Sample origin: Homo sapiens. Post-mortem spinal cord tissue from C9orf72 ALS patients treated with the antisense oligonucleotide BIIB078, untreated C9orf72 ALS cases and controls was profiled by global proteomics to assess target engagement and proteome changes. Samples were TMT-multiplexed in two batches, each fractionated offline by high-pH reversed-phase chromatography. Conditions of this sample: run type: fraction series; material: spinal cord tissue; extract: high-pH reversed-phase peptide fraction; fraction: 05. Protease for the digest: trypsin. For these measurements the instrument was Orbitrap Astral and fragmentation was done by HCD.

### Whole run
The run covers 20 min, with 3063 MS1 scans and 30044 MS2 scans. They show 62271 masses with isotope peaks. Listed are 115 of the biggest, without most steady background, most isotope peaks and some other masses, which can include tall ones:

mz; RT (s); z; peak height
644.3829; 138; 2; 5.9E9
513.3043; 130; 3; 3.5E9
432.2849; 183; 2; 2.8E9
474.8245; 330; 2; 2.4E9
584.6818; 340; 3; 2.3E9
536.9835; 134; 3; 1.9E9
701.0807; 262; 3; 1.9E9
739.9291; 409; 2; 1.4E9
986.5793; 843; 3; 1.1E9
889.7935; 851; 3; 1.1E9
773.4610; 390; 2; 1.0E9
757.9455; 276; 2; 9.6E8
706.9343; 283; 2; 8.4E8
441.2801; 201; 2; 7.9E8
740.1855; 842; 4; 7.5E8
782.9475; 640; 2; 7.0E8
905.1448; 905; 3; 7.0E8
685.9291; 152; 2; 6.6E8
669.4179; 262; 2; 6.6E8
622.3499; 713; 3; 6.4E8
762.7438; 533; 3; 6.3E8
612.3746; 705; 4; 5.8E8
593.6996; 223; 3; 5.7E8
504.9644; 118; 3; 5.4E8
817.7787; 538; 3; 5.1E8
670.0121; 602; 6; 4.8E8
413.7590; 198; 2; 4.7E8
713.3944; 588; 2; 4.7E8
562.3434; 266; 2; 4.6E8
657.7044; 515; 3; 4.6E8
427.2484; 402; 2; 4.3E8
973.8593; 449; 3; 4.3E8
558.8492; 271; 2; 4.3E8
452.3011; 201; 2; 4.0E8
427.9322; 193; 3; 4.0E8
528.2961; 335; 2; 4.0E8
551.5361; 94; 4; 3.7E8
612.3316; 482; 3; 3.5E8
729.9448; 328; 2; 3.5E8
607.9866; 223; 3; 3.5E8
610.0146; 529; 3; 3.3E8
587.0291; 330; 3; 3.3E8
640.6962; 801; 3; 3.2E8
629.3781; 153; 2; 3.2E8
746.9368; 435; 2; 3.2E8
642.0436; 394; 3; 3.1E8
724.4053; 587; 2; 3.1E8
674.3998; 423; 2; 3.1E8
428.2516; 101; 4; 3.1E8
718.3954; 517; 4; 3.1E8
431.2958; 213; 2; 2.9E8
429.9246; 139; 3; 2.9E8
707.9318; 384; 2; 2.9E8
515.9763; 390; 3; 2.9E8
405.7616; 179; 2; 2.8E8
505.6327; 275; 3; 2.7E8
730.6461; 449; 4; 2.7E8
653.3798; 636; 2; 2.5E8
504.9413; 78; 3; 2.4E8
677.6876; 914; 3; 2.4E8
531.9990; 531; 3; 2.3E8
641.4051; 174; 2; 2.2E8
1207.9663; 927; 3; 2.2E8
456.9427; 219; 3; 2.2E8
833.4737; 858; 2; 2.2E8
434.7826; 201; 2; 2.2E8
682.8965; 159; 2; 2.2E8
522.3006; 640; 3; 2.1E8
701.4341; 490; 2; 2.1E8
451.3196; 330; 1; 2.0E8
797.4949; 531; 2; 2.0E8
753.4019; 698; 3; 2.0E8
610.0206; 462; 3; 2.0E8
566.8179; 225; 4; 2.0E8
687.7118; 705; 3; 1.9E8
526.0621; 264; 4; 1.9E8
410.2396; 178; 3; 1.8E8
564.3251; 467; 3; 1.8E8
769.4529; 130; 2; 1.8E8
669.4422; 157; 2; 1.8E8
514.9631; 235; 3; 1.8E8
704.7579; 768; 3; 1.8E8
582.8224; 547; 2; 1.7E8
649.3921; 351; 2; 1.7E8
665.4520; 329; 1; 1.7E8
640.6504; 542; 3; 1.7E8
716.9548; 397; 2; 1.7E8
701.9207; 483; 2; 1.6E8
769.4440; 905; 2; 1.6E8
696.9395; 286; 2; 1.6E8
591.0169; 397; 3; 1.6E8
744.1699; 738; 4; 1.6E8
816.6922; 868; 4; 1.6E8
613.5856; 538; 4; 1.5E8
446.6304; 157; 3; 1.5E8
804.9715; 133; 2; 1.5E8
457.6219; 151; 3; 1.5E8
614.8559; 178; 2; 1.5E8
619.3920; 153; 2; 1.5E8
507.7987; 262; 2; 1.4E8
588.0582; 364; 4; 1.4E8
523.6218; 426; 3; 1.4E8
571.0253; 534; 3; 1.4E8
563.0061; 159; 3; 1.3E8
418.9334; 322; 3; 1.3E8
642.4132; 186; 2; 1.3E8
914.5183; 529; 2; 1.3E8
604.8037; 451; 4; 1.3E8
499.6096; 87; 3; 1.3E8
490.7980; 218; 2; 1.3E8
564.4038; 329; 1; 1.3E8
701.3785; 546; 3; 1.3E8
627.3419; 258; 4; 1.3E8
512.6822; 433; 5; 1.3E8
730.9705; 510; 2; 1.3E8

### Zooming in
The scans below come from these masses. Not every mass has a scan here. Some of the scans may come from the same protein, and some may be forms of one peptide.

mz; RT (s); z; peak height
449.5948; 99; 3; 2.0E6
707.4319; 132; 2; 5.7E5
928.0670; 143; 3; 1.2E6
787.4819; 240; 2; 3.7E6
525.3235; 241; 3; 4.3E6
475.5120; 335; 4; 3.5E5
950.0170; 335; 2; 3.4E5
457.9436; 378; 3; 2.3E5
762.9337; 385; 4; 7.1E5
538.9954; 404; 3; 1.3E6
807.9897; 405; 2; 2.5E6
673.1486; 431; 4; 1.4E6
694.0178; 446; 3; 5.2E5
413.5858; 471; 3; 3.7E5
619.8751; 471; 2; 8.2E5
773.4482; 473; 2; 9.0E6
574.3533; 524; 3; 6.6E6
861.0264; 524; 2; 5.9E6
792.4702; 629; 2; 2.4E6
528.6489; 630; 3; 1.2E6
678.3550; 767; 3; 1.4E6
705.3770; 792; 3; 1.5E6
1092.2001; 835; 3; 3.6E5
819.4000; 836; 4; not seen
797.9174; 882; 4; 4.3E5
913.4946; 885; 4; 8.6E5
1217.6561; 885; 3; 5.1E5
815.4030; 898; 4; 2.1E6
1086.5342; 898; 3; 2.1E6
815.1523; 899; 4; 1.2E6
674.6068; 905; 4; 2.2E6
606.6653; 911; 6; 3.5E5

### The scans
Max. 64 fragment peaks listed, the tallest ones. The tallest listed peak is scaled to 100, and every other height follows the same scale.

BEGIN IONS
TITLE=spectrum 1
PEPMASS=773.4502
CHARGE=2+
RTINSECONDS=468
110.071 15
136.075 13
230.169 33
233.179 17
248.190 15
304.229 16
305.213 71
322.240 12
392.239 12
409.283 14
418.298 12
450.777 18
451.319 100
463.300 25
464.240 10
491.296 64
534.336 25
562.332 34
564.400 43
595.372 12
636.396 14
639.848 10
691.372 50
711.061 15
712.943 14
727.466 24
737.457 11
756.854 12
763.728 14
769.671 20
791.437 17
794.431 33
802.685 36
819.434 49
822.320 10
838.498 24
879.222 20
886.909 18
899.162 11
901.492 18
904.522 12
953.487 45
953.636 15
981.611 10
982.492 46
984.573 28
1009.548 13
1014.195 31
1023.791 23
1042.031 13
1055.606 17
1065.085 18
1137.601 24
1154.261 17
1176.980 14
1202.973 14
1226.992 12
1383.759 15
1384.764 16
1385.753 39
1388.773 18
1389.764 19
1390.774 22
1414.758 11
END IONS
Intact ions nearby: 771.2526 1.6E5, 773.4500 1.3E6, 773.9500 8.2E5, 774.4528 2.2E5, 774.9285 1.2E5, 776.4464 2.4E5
Interpretation: [TMTpro]-WAEQYLK[TMTpro]
Certainty: 0.99
Other possibilities: n/a
Ions assigned:
- Y immonium, 136.075
- whole tag, 305.213
- y1, 451.319
- a1, 463.300
- b1, 491.296
- a2, 534.336
- b2, 562.332
- y2, 564.400
- b3, 691.372
- y3, 727.466
- a4, 791.437
- b4, 819.434
- y4-NH3, 838.498
- b5, 982.492
- y5, 984.573
- y6, 1055.606

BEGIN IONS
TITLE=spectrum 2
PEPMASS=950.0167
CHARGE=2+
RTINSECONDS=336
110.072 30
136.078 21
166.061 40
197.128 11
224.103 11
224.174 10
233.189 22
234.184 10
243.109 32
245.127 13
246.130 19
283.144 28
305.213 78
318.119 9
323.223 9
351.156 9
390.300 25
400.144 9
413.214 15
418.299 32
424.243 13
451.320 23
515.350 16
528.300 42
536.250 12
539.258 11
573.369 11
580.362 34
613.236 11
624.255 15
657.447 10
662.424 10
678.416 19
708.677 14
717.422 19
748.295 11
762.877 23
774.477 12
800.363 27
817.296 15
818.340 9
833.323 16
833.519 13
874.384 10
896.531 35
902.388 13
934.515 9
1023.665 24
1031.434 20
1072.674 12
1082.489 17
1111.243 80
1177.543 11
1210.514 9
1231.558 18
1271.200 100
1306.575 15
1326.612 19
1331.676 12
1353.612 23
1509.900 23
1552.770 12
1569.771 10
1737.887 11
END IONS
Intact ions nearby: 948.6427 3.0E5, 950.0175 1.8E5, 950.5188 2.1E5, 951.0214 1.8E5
Interpretation: [TMTpro]-LPFYNQDHEK[TMTpro]
Certainty: 0.98
Other possibilities: n/a
Ions assigned:
- H immonium, 110.072
- Y immonium, 136.078
- whole tag, 305.213
- a1, 390.300
- b1, 418.299
- y1, 451.320
- b2, 515.350
- y2, 580.362
- b3, 662.424
- y3, 717.422

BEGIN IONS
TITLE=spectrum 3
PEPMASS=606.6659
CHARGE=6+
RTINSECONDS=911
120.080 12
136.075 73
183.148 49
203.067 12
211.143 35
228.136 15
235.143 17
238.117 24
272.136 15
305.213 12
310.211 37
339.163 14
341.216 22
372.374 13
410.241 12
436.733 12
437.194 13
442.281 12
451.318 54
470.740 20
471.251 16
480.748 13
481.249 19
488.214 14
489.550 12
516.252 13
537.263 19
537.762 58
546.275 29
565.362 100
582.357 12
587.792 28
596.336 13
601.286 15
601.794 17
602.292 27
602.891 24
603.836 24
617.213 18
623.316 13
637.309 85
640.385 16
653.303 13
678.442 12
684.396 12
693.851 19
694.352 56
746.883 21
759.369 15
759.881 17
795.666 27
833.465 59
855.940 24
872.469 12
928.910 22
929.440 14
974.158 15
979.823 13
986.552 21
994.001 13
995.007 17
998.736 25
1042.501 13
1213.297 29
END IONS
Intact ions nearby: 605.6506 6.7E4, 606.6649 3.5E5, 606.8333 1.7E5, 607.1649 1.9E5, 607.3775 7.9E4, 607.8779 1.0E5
Interpretation: [TMTpro]-HLEGMSDQAIMELNLPTGIPIVYELNK[TMTpro] at M+1
Certainty: 0.99
Other possibilities: n/a
Ions assigned:
- Y immonium, 136.075
- whole tag, 305.213
- PIV internal, 310.211
- LNL internal, 341.216
- b5++, 436.733
- b1, 442.281
- y1, 451.318
- b6-H2O++, 471.251
- MELN internal, 488.214
- b7++, 537.762
- y2, 565.362
- b8++, 601.794
- b8++ iso1, 602.292
- b9++, 637.309
- y8++, 640.385
- y3, 678.442
- b3, 684.396
- b10++, 693.851
- b10++ iso1, 694.352
- b11++, 759.369
- b5, 872.469
- b15++, 994.001

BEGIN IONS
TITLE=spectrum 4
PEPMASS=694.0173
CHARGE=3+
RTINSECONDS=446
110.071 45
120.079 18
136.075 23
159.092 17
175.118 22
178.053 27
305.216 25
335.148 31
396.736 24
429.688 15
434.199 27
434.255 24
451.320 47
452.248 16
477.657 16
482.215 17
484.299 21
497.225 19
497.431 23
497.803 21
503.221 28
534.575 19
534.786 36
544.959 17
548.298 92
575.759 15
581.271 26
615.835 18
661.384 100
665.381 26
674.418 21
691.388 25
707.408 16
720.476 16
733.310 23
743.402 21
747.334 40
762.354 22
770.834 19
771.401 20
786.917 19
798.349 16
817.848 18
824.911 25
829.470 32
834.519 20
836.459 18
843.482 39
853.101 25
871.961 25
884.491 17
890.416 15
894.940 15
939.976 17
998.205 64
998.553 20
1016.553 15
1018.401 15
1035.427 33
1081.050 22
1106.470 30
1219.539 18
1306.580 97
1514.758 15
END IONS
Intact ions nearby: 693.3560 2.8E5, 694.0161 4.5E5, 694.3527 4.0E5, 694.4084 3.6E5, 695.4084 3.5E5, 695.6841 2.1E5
Interpretation: [TMTpro]-ENLLSLAC[Carbamidomethyl]QHQFC[Carbamidomethyl]R
Certainty: 0.99
Other possibilities: n/a
Ions assigned:
- H immonium, 110.071
- F immonium, 120.079
- y1, 175.118
- whole tag, 305.216
- y2, 335.148
- y6-NH3++, 429.688
- b1, 434.255
- y3, 482.215
- b2, 548.298
- b3, 661.384
- y5, 747.334
- b5-H2O, 843.482
- y7-NH3, 1018.401
- y7, 1035.427
- y8, 1106.470
- y9, 1219.539
- y10, 1306.580

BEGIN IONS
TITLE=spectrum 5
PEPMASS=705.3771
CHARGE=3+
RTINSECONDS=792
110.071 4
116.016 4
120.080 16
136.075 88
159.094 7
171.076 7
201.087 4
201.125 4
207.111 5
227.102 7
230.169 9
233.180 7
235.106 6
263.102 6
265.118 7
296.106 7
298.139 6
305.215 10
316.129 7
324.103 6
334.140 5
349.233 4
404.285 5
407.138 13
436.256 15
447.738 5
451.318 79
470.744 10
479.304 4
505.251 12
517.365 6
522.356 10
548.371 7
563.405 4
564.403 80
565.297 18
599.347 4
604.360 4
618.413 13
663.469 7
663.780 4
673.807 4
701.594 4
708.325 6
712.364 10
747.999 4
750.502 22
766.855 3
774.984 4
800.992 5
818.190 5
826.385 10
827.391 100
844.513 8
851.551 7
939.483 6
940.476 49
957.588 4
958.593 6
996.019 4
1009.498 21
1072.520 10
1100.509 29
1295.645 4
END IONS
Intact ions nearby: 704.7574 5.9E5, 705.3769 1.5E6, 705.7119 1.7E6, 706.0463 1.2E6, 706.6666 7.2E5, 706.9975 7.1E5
Interpretation: [TMTpro]-MEFDIC[Carbamidomethyl]YTSVLK[TMTpro]
Certainty: 0.99
Other possibilities: n/a
Ions assigned:
- F immonium, 120.080
- Y immonium, 136.075
- FD-CO internal, 235.106
- FD internal, 263.102
- YT internal, 265.118
- C[Carbamidomethyl]Y-CO internal, 296.106
- whole tag, 305.215
- C[Carbamidomethyl]Y internal, 324.103
- b1, 436.256
- y1, 451.318
- y2, 564.403
- b2, 565.297
- y3, 663.469
- b3, 712.364
- y4, 750.502
- b4, 827.391
- y5, 851.551
- b5, 940.476
- b6, 1100.509

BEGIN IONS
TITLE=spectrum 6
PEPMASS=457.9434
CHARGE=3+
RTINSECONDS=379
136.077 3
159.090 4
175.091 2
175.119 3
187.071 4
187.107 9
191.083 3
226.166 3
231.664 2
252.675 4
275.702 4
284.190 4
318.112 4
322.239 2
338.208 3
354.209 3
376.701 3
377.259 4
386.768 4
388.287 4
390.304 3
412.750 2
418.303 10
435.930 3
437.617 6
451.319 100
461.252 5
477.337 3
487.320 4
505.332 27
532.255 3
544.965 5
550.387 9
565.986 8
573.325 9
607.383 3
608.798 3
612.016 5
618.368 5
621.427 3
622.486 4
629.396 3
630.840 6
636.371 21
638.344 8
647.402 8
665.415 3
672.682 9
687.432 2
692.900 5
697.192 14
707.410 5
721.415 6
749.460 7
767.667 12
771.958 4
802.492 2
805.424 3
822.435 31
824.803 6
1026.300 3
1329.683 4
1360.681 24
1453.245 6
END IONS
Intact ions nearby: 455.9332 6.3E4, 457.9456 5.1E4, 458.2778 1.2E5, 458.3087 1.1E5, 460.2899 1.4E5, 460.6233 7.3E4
Interpretation: [TMTpro]-ISMADVK[TMTpro]
Certainty: 0.98
Other possibilities: n/a
Ions assigned:
- AD internal, 187.071
- y1++, 226.166
- y2++, 275.702
- MAD internal, 318.112
- a1, 390.304
- b1, 418.303
- y1, 451.319
- a2, 477.337
- b2-H2O, 487.320
- b2, 505.332
- y2, 550.387
- b3-H2O, 618.368
- b3, 636.371
- y3-H2O, 647.402
- y3, 665.415
- b4, 707.410
- b5, 822.435

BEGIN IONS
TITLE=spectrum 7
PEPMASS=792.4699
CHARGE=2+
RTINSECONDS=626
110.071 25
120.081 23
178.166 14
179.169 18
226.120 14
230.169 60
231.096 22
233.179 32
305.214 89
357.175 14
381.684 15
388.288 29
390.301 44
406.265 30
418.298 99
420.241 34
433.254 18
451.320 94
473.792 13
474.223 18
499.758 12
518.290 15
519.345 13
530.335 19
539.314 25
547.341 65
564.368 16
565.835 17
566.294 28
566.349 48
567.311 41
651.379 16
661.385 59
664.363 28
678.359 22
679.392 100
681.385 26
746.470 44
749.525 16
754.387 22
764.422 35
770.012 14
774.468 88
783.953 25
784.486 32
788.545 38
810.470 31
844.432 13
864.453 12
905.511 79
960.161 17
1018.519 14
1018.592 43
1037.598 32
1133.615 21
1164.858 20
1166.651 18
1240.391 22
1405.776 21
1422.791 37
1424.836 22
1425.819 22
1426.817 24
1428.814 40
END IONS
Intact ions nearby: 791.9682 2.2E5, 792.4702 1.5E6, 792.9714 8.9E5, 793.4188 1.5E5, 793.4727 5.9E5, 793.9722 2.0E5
Interpretation: [TMTpro]-LENLMLDK[TMTpro]
Certainty: 0.99
Other possibilities: n/a
Ions assigned:
- whole tag, 305.214
- ENL internal, 357.175
- a1, 390.301
- b1, 418.298
- y1, 451.320
- a2, 519.345
- b2, 547.341
- y2, 566.349
- b3, 661.385
- a4, 746.470
- b4, 774.468
- parent-NH3++, 783.953
- y4, 810.470
- b5, 905.511
- b6, 1018.592
- y6, 1037.598
- b7, 1133.615
- y7, 1166.651

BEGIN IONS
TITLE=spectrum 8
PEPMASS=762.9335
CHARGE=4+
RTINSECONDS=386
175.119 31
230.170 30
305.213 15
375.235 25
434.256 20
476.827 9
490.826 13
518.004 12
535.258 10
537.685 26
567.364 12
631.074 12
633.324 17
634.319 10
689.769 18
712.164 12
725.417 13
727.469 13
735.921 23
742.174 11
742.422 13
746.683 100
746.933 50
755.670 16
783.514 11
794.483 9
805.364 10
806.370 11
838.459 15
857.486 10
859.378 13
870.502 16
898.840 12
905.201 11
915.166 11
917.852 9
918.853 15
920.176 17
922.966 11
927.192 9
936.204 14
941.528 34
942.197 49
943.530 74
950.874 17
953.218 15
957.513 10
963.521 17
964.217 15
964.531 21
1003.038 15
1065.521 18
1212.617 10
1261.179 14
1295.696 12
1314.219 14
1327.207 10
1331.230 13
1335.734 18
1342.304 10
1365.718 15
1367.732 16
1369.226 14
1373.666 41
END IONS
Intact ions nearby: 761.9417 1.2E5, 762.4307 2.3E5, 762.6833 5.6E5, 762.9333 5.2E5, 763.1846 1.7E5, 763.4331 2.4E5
Interpretation: [TMTpro]-ELK[TMTpro]PTK[TMTpro]PM[Oxidation]QFLGDEETVR at M+2
Certainty: 0.55
Other possibilities: [TMTpro]-ELK[TMTpro]PTK[TMTpro]P[Oxidation]MQFLGDEETVR at M+2, probability 0.05; [TMTpro]-ELK[TMTpro]P[Oxidation]TK[TMTpro]PMQFLGDEETVR at M+2, probability 0.05
The doubt is over which residue is modified.
Ions assigned under the best match:
- y1, 175.119
- whole tag, 305.213
- y3, 375.235
- b1, 434.256
- y5, 633.324
- y7, 805.364
- y7 iso1, 806.370
- y9, 1065.521
- y12-CH4SO, 1373.666

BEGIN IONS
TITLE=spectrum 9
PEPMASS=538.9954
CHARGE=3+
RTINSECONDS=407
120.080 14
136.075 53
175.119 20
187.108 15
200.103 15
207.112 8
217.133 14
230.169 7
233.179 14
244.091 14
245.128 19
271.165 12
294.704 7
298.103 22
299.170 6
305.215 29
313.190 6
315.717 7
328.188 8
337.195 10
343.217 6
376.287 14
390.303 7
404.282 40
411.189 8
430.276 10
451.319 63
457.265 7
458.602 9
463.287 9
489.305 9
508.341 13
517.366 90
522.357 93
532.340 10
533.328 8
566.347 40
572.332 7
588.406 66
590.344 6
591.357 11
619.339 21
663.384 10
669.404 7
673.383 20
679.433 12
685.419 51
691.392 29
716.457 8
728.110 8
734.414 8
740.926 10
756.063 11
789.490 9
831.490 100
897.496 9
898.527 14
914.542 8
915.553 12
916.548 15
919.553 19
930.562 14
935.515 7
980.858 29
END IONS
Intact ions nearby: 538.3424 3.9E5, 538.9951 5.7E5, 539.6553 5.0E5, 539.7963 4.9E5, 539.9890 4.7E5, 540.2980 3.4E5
Interpretation: [TMTpro]-VLAQDVYAK[TMTpro]
Certainty: 0.99
Other possibilities: n/a
Ions assigned:
- Y immonium, 136.075
- AQ internal, 200.103
- QD internal, 244.091
- whole tag, 305.215
- LAQ internal, 313.190
- y3++, 343.217
- a1, 376.287
- b1, 404.282
- y1, 451.319
- b2, 517.366
- y2, 522.357
- b3, 588.406
- y3, 685.419
- b4, 716.457
- b5, 831.490
- b6, 930.562

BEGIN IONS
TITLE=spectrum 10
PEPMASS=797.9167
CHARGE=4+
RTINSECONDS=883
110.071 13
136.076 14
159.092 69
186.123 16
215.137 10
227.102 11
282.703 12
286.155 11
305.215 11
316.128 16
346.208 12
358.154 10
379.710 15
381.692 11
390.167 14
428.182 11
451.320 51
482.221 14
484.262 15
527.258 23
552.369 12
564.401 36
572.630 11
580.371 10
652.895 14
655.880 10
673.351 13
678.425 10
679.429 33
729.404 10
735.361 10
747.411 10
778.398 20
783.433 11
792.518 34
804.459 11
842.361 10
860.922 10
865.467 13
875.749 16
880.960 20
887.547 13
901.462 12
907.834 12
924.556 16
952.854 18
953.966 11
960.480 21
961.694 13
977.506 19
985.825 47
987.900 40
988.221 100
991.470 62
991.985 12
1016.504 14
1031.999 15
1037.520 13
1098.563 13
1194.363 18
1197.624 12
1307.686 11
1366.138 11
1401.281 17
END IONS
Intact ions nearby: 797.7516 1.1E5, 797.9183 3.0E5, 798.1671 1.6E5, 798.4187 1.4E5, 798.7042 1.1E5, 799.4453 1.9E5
Interpretation: [TMTpro]-YLAEWMVHGYPSENVWELDLK[TMTpro] at M+1
Certainty: 0.90
Other possibilities: n/a
Ions assigned:
- H immonium, 110.071
- Y immonium, 136.076
- W immonium, 159.092
- y2++, 282.703
- whole tag, 305.215
- y1, 451.320
- y2, 564.401
- y3, 679.429
- y4, 792.518
- b12-H2O++, 860.922
- b14++, 991.470
- b15-H2O++, 1031.999
- b6, 1098.563
- b7, 1197.624

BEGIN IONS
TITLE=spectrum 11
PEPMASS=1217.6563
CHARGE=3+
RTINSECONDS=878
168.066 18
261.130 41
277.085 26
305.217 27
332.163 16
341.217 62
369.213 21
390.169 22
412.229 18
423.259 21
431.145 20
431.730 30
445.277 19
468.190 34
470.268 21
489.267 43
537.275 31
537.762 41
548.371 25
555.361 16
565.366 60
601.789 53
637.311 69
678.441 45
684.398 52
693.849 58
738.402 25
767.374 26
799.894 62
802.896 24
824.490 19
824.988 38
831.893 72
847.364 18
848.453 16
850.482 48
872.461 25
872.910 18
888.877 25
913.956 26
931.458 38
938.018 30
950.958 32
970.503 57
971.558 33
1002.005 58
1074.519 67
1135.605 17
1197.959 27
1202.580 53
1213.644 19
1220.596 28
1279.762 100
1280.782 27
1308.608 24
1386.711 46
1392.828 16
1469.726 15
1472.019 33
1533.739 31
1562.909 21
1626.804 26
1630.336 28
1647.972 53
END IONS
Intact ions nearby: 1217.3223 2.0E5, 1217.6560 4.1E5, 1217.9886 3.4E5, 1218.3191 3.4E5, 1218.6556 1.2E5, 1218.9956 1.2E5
Interpretation: [TMTpro]-HLEGMSDQAIM[Oxidation]ELNLPTGIPIVYELNK[TMTpro] at M+1
Certainty: 0.99
Other possibilities: n/a
Ions assigned:
- M[Oxidation]E internal, 277.085
- whole tag, 305.217
- AIM[Oxidation] internal, 332.163
- LNL internal, 341.217
- LPTG internal, 369.213
- IM[Oxidation]E internal, 390.169
- b7++, 537.762
- b2, 555.361
- y2, 565.366
- b8++, 601.789
- b9++, 637.311
- y3, 678.441
- b3, 684.398
- b10++, 693.849
- b11++, 767.374
- y12++, 824.490
- y12++ iso1, 824.988
- b12++, 831.893
- b5, 872.461
- b15++, 1002.005
- b7, 1074.519
- b8, 1202.580
- y8, 1279.762
- b10, 1386.711
- y9, 1392.828
- b11, 1533.739
- y12, 1647.972

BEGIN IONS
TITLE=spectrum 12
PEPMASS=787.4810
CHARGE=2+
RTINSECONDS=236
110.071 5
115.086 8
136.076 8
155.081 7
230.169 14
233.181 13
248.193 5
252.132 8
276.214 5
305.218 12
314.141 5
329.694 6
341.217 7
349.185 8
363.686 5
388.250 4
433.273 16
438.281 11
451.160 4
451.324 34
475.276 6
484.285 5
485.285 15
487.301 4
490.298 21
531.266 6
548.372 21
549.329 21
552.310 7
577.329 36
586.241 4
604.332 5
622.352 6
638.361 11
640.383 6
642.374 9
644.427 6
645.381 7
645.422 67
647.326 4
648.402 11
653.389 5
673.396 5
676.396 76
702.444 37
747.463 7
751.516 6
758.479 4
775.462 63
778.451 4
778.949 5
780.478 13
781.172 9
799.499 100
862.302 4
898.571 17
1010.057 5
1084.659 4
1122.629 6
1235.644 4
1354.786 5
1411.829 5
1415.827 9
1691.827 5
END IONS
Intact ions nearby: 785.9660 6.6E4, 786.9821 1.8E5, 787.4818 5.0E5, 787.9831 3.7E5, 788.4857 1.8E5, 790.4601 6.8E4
Interpretation: [TMTpro]-QGSVVPGPPK[TMTpro]
Certainty: 0.99
Other possibilities: n/a
Ions assigned:
- PG internal, 155.081
- PGP internal, 252.132
- PGPP internal, 349.185
- b1, 433.273
- y1, 451.324
- b2, 490.298
- y2, 548.372
- a3, 549.329
- b3, 577.329
- y3, 645.422
- a4, 648.402
- b4, 676.396
- y4, 702.444
- a5, 747.463
- b5, 775.462
- y5, 799.499
- y6, 898.571
- y8, 1084.659

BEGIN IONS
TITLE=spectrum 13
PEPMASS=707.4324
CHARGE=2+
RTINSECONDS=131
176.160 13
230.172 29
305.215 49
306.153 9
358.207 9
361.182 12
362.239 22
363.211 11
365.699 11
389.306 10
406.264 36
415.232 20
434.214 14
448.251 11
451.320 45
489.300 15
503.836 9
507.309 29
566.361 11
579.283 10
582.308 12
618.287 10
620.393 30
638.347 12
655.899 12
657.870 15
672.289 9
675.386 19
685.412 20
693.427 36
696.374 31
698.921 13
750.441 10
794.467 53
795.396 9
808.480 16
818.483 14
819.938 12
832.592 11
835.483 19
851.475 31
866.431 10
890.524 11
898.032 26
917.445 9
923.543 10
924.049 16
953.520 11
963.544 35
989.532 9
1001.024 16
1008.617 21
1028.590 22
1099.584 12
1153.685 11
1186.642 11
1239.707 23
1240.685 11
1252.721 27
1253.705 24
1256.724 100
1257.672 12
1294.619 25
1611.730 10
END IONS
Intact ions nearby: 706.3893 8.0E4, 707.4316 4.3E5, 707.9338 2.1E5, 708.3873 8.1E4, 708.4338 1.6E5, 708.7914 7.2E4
Interpretation: unknown

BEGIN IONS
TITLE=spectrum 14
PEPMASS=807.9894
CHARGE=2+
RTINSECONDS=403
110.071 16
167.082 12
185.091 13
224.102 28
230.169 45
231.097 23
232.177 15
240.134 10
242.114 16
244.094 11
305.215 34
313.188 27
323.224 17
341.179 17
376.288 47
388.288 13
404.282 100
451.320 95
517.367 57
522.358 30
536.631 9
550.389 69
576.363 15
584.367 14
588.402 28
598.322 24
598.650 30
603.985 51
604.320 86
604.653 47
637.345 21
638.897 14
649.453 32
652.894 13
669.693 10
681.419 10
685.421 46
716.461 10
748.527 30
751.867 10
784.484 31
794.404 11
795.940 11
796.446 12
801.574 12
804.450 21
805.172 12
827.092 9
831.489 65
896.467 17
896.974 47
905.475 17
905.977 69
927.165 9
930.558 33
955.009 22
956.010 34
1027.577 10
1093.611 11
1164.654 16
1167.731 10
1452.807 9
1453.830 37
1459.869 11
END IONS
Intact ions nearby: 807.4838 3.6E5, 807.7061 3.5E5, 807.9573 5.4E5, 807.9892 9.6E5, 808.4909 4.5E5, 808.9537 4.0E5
Same neutral mass as scan 9, at another charge and at about the same time. Shared peaks include that scan's b2, b3, b4, b5, b6, y1, y2 and y3.
Interpretation: [TMTpro]-VLAQDVYAK[TMTpro]
Certainty: 0.99
Other possibilities: n/a
Ions assigned:
- whole tag, 305.215
- LAQ internal, 313.188
- a1, 376.288
- b1, 404.282
- y1, 451.320
- b2, 517.367
- y2, 522.358
- b3, 588.402
- y3, 685.421
- b4, 716.461
- y4, 784.484
- b5, 831.489
- b6, 930.558
- y6, 1027.577
- b7, 1093.611
- b8, 1164.654

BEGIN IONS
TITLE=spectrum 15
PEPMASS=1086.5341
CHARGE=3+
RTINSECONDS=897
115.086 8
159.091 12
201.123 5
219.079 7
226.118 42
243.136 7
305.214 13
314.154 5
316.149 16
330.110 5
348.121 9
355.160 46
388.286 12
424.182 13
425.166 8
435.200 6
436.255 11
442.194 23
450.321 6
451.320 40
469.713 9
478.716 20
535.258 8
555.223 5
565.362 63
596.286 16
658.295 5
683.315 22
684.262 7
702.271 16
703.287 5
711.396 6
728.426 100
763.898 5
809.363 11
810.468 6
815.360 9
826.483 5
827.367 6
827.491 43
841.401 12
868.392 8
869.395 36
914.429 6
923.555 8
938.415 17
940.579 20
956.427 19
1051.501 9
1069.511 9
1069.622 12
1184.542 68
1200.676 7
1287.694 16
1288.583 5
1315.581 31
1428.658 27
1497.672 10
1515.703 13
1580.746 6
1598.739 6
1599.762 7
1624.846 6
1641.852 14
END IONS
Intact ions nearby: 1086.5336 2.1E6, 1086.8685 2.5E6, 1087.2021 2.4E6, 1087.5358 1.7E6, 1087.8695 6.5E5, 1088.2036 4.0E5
Interpretation: [TMTpro]-MC[Carbamidomethyl]SWSLDMLSTPQESMELVYNK[TMTpro]
Certainty: 0.99
Other possibilities: n/a
Ions assigned:
- W immonium, 159.091
- SL internal, 201.123
- SM internal, 219.079
- PQ internal, 226.118
- whole tag, 305.214
- SLD internal, 316.149
- ESM-H2O internal, 330.110
- ESM internal, 348.121
- PQE internal, 355.160
- b1, 436.255
- PQES internal, 442.194
- y1, 451.320
- y2, 565.362
- b2, 596.286
- b3, 683.315
- PQESME internal, 702.271
- y3-NH3, 711.396
- y3, 728.426
- y10-H2O++, 763.898
- y4-NH3, 810.468
- y4, 827.491
- a4, 841.401
- b4, 869.395
- y5-NH3, 923.555
- b5-H2O, 938.415
- y5, 940.579
- b5, 956.427
- b6-H2O, 1051.501
- b6, 1069.511
- y6, 1069.622
- b7, 1184.542
- y7, 1200.676
- y8, 1287.694
- b8, 1315.581
- b9, 1428.658
- b10-H2O, 1497.672
- b10, 1515.703
- b11-H2O, 1598.739
- y11, 1641.852

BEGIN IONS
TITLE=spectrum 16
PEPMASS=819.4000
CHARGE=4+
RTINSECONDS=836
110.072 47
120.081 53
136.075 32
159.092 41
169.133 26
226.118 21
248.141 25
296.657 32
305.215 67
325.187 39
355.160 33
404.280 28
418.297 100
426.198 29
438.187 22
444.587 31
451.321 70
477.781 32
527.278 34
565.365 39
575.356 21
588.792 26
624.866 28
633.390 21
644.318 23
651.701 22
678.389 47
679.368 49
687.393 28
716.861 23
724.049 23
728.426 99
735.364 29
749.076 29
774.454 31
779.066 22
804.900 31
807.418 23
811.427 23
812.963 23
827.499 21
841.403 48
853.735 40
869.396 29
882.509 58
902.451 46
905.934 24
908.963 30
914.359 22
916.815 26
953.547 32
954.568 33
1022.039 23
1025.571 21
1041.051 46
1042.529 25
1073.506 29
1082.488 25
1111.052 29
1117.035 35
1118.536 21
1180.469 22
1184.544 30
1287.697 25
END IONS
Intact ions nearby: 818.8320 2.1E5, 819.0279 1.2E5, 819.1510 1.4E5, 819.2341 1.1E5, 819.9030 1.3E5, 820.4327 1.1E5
Interpretation: [TMTpro]-MC[Carbamidomethyl]SWSLDM[Oxidation]LSTPQESMELVYNK[TMTpro] at M+1
Certainty: 0.70
Other possibilities: [TMTpro]-MC[Carbamidomethyl]SWSLDMLSTPQESM[Oxidation]ELVYNK[TMTpro] at M+1, probability 0.10; [TMTpro]-MC[Carbamidomethyl]SWSLDMLSTP[Oxidation]QESMELVYNK[TMTpro] at M+1, probability 0.05
The doubt is over which residue is modified.
Ions assigned under the best match:
- Y immonium, 136.075
- W immonium, 159.092
- whole tag, 305.215
- y1, 451.321
- y2, 565.365
- y3, 728.426
- y4, 827.499
- a4, 841.403
- b4, 869.396
- b7, 1184.544
- y8, 1287.697

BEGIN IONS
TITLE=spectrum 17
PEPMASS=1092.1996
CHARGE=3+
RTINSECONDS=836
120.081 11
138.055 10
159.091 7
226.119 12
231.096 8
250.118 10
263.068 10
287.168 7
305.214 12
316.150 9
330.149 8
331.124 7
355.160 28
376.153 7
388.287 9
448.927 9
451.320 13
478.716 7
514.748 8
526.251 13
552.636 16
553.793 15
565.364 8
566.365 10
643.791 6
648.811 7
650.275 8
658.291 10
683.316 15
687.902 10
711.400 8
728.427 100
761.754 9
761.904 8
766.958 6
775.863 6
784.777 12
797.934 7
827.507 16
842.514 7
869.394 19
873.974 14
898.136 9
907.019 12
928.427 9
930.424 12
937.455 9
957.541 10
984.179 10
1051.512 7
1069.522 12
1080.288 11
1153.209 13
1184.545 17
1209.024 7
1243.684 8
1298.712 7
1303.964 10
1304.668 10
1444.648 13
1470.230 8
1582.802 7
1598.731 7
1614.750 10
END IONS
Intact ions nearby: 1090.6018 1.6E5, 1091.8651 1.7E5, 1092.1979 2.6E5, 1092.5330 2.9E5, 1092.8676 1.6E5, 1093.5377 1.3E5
Interpretation: [TMTpro]-MC[Carbamidomethyl]SWSLDMLSTPQESM[Oxidation]ELVYNK[TMTpro] at M+1
Certainty: 0.70
Other possibilities: [TMTpro]-MC[Carbamidomethyl]SWSLDM[Oxidation]LSTPQESMELVYNK[TMTpro] at M+1, probability 0.15; [TMTpro]-MC[Carbamidomethyl]SWSLDMLSTP[Oxidation]QESMELVYNK[TMTpro] at M+1, probability 0.05
The doubt is over which residue is modified.
Ions assigned under the best match:
- W immonium, 159.091
- whole tag, 305.214
- SLD internal, 316.150
- PQE internal, 355.160
- y1, 451.320
- y2, 565.364
- y2 iso1, 566.365
- b3, 683.316
- y3-NH3, 711.400
- y3, 728.427
- y4, 827.507
- b4, 869.394
- b6-H2O, 1051.512
- b6, 1069.522
- b7, 1184.545
- b11-H2O, 1598.731

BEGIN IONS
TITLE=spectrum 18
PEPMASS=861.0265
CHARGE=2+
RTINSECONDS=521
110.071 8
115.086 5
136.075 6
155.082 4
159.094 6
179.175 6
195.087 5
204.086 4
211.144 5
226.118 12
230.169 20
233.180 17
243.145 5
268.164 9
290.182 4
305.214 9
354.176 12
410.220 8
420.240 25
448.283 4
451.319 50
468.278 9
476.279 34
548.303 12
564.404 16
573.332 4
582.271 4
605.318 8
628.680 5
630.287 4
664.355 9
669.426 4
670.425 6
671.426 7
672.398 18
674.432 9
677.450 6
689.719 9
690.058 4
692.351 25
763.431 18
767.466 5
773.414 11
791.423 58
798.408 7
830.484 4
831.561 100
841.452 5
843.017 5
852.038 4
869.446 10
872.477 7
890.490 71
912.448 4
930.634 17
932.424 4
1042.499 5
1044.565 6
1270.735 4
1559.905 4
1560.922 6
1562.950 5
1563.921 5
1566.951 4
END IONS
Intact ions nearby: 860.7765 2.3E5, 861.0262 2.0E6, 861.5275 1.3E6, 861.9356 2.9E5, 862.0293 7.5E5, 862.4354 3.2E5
Interpretation: [TMTpro]-DQGSVVPGLLK[TMTpro]
Certainty: 0.99
Other possibilities: n/a
Ions assigned:
- PG internal, 155.082
- PGL internal, 268.164
- whole tag, 305.214
- b1, 420.240
- y1, 451.319
- b2, 548.303
- y2, 564.404
- b3, 605.318
- a4, 664.355
- b4, 692.351
- a5, 763.431
- b5-H2O, 773.414
- b5, 791.423
- y5, 831.561
- b6-H2O, 872.477
- b6, 890.490
- y6, 930.634
- b8, 1044.565
- b10, 1270.735

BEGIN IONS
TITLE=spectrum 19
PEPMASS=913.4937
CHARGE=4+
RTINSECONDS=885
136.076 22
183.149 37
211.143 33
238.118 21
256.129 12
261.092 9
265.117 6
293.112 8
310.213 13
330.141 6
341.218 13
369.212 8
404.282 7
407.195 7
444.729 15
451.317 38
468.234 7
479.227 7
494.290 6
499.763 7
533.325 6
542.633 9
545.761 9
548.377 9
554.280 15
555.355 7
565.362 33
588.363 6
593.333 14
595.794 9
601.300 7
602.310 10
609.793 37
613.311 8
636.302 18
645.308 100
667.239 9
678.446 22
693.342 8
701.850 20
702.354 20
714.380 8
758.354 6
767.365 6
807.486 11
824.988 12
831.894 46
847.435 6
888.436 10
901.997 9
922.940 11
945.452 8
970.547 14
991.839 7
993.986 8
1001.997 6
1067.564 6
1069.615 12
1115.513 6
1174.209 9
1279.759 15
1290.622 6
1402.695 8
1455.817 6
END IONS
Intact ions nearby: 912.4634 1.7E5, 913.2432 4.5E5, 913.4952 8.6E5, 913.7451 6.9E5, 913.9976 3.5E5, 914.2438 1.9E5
Interpretation: [TMTpro]-HLEGM[Oxidation]SDQAIMELNLPTGIPIVYELNK[TMTpro] at M+1
Certainty: 0.98
Other possibilities: n/a
Ions assigned:
- Y immonium, 136.076
- LP-CO internal, 183.149
- LP internal, 211.143
- PTG-H2O internal, 238.118
- PTG internal, 256.129
- ME internal, 261.092
- YE-CO internal, 265.117
- YE internal, 293.112
- PIV internal, 310.213
- LNL internal, 341.218
- LPTG internal, 369.212
- b5++, 444.729
- y1, 451.317
- b7++, 545.761
- b2, 555.355
- y2, 565.362
- b8++, 609.793
- b9-H2O++, 636.302
- b9++, 645.308
- y3, 678.446
- b10-NH3++, 693.342
- b10++, 701.850
- b10++ iso1, 702.354
- b11-H2O++, 758.354
- b11++, 767.365
- y4, 807.486
- b12++, 831.894
- b13++, 888.436
- b14++, 945.452
- y5, 970.547
- b15++, 1001.997
- y6, 1069.615
- y8, 1279.759
- b10, 1402.695

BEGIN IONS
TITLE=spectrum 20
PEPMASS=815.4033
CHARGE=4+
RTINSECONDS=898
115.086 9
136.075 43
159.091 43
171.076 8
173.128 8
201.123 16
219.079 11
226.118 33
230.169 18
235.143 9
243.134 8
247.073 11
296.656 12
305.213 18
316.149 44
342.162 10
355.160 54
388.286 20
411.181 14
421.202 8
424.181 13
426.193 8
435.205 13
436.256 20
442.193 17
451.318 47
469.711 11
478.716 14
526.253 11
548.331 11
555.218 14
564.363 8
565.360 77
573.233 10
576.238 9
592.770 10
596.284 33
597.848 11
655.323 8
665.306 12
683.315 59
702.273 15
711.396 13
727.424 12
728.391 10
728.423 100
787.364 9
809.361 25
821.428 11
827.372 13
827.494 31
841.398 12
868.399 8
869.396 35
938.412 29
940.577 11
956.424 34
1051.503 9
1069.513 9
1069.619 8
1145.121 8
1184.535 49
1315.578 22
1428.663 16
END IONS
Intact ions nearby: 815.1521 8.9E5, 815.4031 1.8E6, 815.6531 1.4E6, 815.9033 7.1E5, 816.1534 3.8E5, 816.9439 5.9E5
Interpretation: [TMTpro]-MC[Carbamidomethyl]SWSLDMLSTPQESMELVYNK[TMTpro] at M+1
Certainty: 0.99
Other possibilities: n/a
Ions assigned:
- Y immonium, 136.075
- W immonium, 159.091
- SL-CO internal, 173.128
- SL internal, 201.123
- SM internal, 219.079
- PQ internal, 226.118
- EL internal, 243.134
- DM internal, 247.073
- whole tag, 305.213
- SLD internal, 316.149
- PQE internal, 355.160
- b1, 436.256
- PQES internal, 442.193
- y1, 451.318
- y2-NH3, 548.331
- y2, 565.360
- PQESM internal, 573.233
- b2, 596.284
- a3, 655.323
- b3-H2O, 665.306
- b3, 683.315
- PQESME internal, 702.273
- y3-NH3, 711.396
- y3, 728.423
- y11++, 821.428
- y4, 827.494
- a4, 841.398
- b4, 869.396
- b5-H2O, 938.412
- y5, 940.577
- b5, 956.424
- b6-H2O, 1051.503
- b6, 1069.513
- y6, 1069.619
- b7, 1184.535
- b8, 1315.578
- b9, 1428.663

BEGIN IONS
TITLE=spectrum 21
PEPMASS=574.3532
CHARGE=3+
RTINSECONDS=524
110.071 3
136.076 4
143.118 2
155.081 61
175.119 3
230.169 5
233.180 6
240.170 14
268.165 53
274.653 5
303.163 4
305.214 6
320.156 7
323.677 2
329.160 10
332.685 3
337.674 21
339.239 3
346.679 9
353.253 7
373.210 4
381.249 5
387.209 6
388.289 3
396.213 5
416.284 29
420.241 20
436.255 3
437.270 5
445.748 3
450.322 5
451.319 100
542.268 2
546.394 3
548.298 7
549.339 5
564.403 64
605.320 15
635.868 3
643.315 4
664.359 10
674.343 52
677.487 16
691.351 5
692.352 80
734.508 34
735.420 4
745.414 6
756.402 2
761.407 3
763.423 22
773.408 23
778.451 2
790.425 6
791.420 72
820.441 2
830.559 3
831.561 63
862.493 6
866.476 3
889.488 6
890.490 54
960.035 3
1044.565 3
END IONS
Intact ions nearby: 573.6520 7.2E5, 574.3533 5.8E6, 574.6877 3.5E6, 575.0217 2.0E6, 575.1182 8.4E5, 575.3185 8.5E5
The same neutral mass as scan 18, at another charge and at about the same time. The peaks in common include that scan's b3, b4, b5, b6, b8, y1, y2 and y5.
Interpretation: [TMTpro]-DQGSVVPGLLK[TMTpro]
Certainty: 0.99
Other possibilities: n/a
Ions assigned:
- PG internal, 155.081
- PGL internal, 268.165
- whole tag, 305.214
- PGLL internal, 381.249
- y5++, 416.284
- b1, 420.241
- y1, 451.319
- y2-H2O, 546.394
- b2, 548.298
- y2, 564.403
- b3, 605.320
- a4, 664.359
- b4-H2O, 674.343
- y3, 677.487
- b4, 692.352
- y4, 734.508
- a5, 763.423
- b5-H2O, 773.408
- b5, 791.420
- y5, 831.561
- a6, 862.493
- b6, 890.490
- b8, 1044.565

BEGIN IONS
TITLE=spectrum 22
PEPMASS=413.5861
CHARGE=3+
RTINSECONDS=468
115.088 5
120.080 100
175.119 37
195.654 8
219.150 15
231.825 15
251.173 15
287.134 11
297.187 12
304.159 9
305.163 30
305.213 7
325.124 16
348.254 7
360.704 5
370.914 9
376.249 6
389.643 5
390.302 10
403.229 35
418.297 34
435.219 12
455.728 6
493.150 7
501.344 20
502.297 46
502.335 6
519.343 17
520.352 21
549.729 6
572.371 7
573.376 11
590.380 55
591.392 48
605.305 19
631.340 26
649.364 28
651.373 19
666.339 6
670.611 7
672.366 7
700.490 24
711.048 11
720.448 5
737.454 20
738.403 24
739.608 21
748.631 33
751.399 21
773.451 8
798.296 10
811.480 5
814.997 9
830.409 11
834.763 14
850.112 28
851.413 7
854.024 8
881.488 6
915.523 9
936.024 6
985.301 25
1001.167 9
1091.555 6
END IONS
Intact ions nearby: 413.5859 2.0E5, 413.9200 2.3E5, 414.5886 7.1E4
Interpretation: [TMTpro]-ITAFVVER
Certainty: 0.99
Other possibilities: n/a
Ions assigned:
- F immonium, 120.080
- y1, 175.119
- y2-NH3, 287.134
- y2, 304.159
- whole tag, 305.213
- y6++, 360.704
- a1, 390.302
- y3, 403.229
- b1, 418.297
- y4, 502.297
- b2, 519.343
- b3-H2O, 572.371
- b3, 590.380
- y5, 649.364
- b4, 737.454

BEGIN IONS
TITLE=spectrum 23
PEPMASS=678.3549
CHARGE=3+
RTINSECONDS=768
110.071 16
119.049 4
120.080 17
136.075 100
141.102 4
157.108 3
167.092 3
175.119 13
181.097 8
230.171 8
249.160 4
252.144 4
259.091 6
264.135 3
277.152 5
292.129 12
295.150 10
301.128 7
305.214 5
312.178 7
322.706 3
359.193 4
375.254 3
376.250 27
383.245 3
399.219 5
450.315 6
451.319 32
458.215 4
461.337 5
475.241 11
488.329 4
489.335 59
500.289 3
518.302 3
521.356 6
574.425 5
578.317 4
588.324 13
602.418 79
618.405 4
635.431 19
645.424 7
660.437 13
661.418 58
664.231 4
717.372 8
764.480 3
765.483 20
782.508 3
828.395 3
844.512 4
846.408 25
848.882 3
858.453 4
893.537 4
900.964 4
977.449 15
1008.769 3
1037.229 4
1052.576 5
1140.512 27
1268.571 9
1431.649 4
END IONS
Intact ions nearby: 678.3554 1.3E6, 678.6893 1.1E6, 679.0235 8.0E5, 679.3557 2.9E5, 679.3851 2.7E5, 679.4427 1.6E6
Interpretation: [TMTpro]-AIIYQYMEEIYHR
Certainty: 0.99
Other possibilities: n/a
Ions assigned:
- H immonium, 110.071
- Y immonium, 136.075
- y1-H2O, 157.108
- y1, 175.119
- IY-CO internal, 249.160
- EE internal, 259.091
- YQ-CO internal, 264.135
- IY internal, 277.152
- YQ internal, 292.129
- y2-NH3, 295.150
- YH internal, 301.128
- whole tag, 305.214
- y2, 312.178
- b1, 376.250
- y3-NH3, 458.215
- a2, 461.337
- y3, 475.241
- b2, 489.335
- a3, 574.425
- y4, 588.324
- b3, 602.418
- y5, 717.372
- b4, 765.483
- y6-H2O, 828.395
- y6, 846.408
- b5, 893.537
- y7, 977.449
- y8, 1140.512
- y9, 1268.571

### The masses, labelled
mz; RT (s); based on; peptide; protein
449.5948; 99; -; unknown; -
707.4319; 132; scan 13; unknown; -
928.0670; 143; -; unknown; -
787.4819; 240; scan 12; [TMTpro]-QGSVVPGPPK[TMTpro]; MAP6
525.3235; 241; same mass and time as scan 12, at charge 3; [TMTpro]-QGSVVPGPPK[TMTpro]; MAP6
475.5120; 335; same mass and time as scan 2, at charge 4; [TMTpro]-LPFYNQDHEK[TMTpro]; AKT1 (or a close relative)
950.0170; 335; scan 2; [TMTpro]-LPFYNQDHEK[TMTpro]; AKT1 (or a close relative)
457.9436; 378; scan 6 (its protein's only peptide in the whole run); [TMTpro]-ISMADVK[TMTpro]; ILK (rests on one peptide)
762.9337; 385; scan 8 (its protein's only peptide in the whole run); [TMTpro]-ELK[TMTpro]PTK[TMTpro]PM[Oxidation]QFLGDEETVR at M+2 (uncertain); PGAM2, if the peptide is right (rests on one peptide)
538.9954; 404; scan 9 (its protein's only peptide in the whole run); [TMTpro]-VLAQDVYAK[TMTpro]; GPHN (rests on one peptide)
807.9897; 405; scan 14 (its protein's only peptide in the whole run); [TMTpro]-VLAQDVYAK[TMTpro]; GPHN (rests on one peptide)
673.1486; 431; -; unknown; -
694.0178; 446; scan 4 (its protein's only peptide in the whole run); [TMTpro]-ENLLSLAC[Carbamidomethyl]QHQFC[Carbamidomethyl]R; ARIH2 (rests on one peptide)
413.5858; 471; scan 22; [TMTpro]-ITAFVVER; ACADVL
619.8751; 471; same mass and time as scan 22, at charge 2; [TMTpro]-ITAFVVER; ACADVL
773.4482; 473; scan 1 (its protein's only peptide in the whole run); [TMTpro]-WAEQYLK[TMTpro]; ERP29 (rests on one peptide)
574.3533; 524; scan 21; [TMTpro]-DQGSVVPGLLK[TMTpro]; MAP6
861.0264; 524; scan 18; [TMTpro]-DQGSVVPGLLK[TMTpro]; MAP6
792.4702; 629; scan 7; [TMTpro]-LENLMLDK[TMTpro]; AKT1 (or a close relative)
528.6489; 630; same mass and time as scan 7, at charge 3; [TMTpro]-LENLMLDK[TMTpro]; AKT1 (or a close relative)
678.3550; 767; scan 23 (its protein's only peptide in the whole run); [TMTpro]-AIIYQYMEEIYHR; FDFT1 (rests on one peptide)
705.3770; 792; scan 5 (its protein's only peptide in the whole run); [TMTpro]-MEFDIC[Carbamidomethyl]YTSVLK[TMTpro]; PGAM2 (rests on one peptide)
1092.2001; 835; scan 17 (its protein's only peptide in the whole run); [TMTpro]-MC[Carbamidomethyl]SWSLDMLSTPQESM[Oxidation]ELVYNK[TMTpro] at M+1 (site uncertain); DYNC1I1 (rests on one peptide)
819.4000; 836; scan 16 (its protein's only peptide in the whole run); [TMTpro]-MC[Carbamidomethyl]SWSLDM[Oxidation]LSTPQESMELVYNK[TMTpro] at M+1 (site uncertain); DYNC1I1 (rests on one peptide)
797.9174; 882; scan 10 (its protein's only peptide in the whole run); [TMTpro]-YLAEWMVHGYPSENVWELDLK[TMTpro] at M+1; PDPR (rests on one peptide)
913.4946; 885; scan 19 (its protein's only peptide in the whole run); [TMTpro]-HLEGM[Oxidation]SDQAIMELNLPTGIPIVYELNK[TMTpro] at M+1; PGAM2 (rests on one peptide)
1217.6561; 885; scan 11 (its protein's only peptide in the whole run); [TMTpro]-HLEGMSDQAIM[Oxidation]ELNLPTGIPIVYELNK[TMTpro] at M+1; PGAM2 (rests on one peptide)
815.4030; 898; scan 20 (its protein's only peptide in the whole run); [TMTpro]-MC[Carbamidomethyl]SWSLDMLSTPQESMELVYNK[TMTpro] at M+1; DYNC1I1 (rests on one peptide)
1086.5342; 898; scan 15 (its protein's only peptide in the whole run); [TMTpro]-MC[Carbamidomethyl]SWSLDMLSTPQESMELVYNK[TMTpro]; DYNC1I1 (rests on one peptide)
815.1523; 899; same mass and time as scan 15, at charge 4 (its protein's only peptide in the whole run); [TMTpro]-MC[Carbamidomethyl]SWSLDMLSTPQESMELVYNK[TMTpro]; DYNC1I1 (rests on one peptide)
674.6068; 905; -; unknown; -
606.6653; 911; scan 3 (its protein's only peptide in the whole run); [TMTpro]-HLEGMSDQAIMELNLPTGIPIVYELNK[TMTpro] at M+1; PGAM2 (rests on one peptide)

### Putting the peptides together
- Scans 2 and 7: 2 peptides of RAC-alpha serine/threonine-protein kinase (AKT1, P31749). These scans cover residues 277-284 and 347-356 of its 480 residues. Each could also come from a close relative.
- Scans 3, 5, 11 and 19: 2 peptides of Phosphoglycerate mutase 2 (PGAM2, P15259). These scans cover residues 50-61 and 196-222 of its 253 residues. Scan 8 may belong here too.
- Scans 12, 18 and 21: 2 peptides of Microtubule-associated protein 6 (MAP6, Q96JE9). These scans cover residues 462-472 and 485-494 of its 813 residues.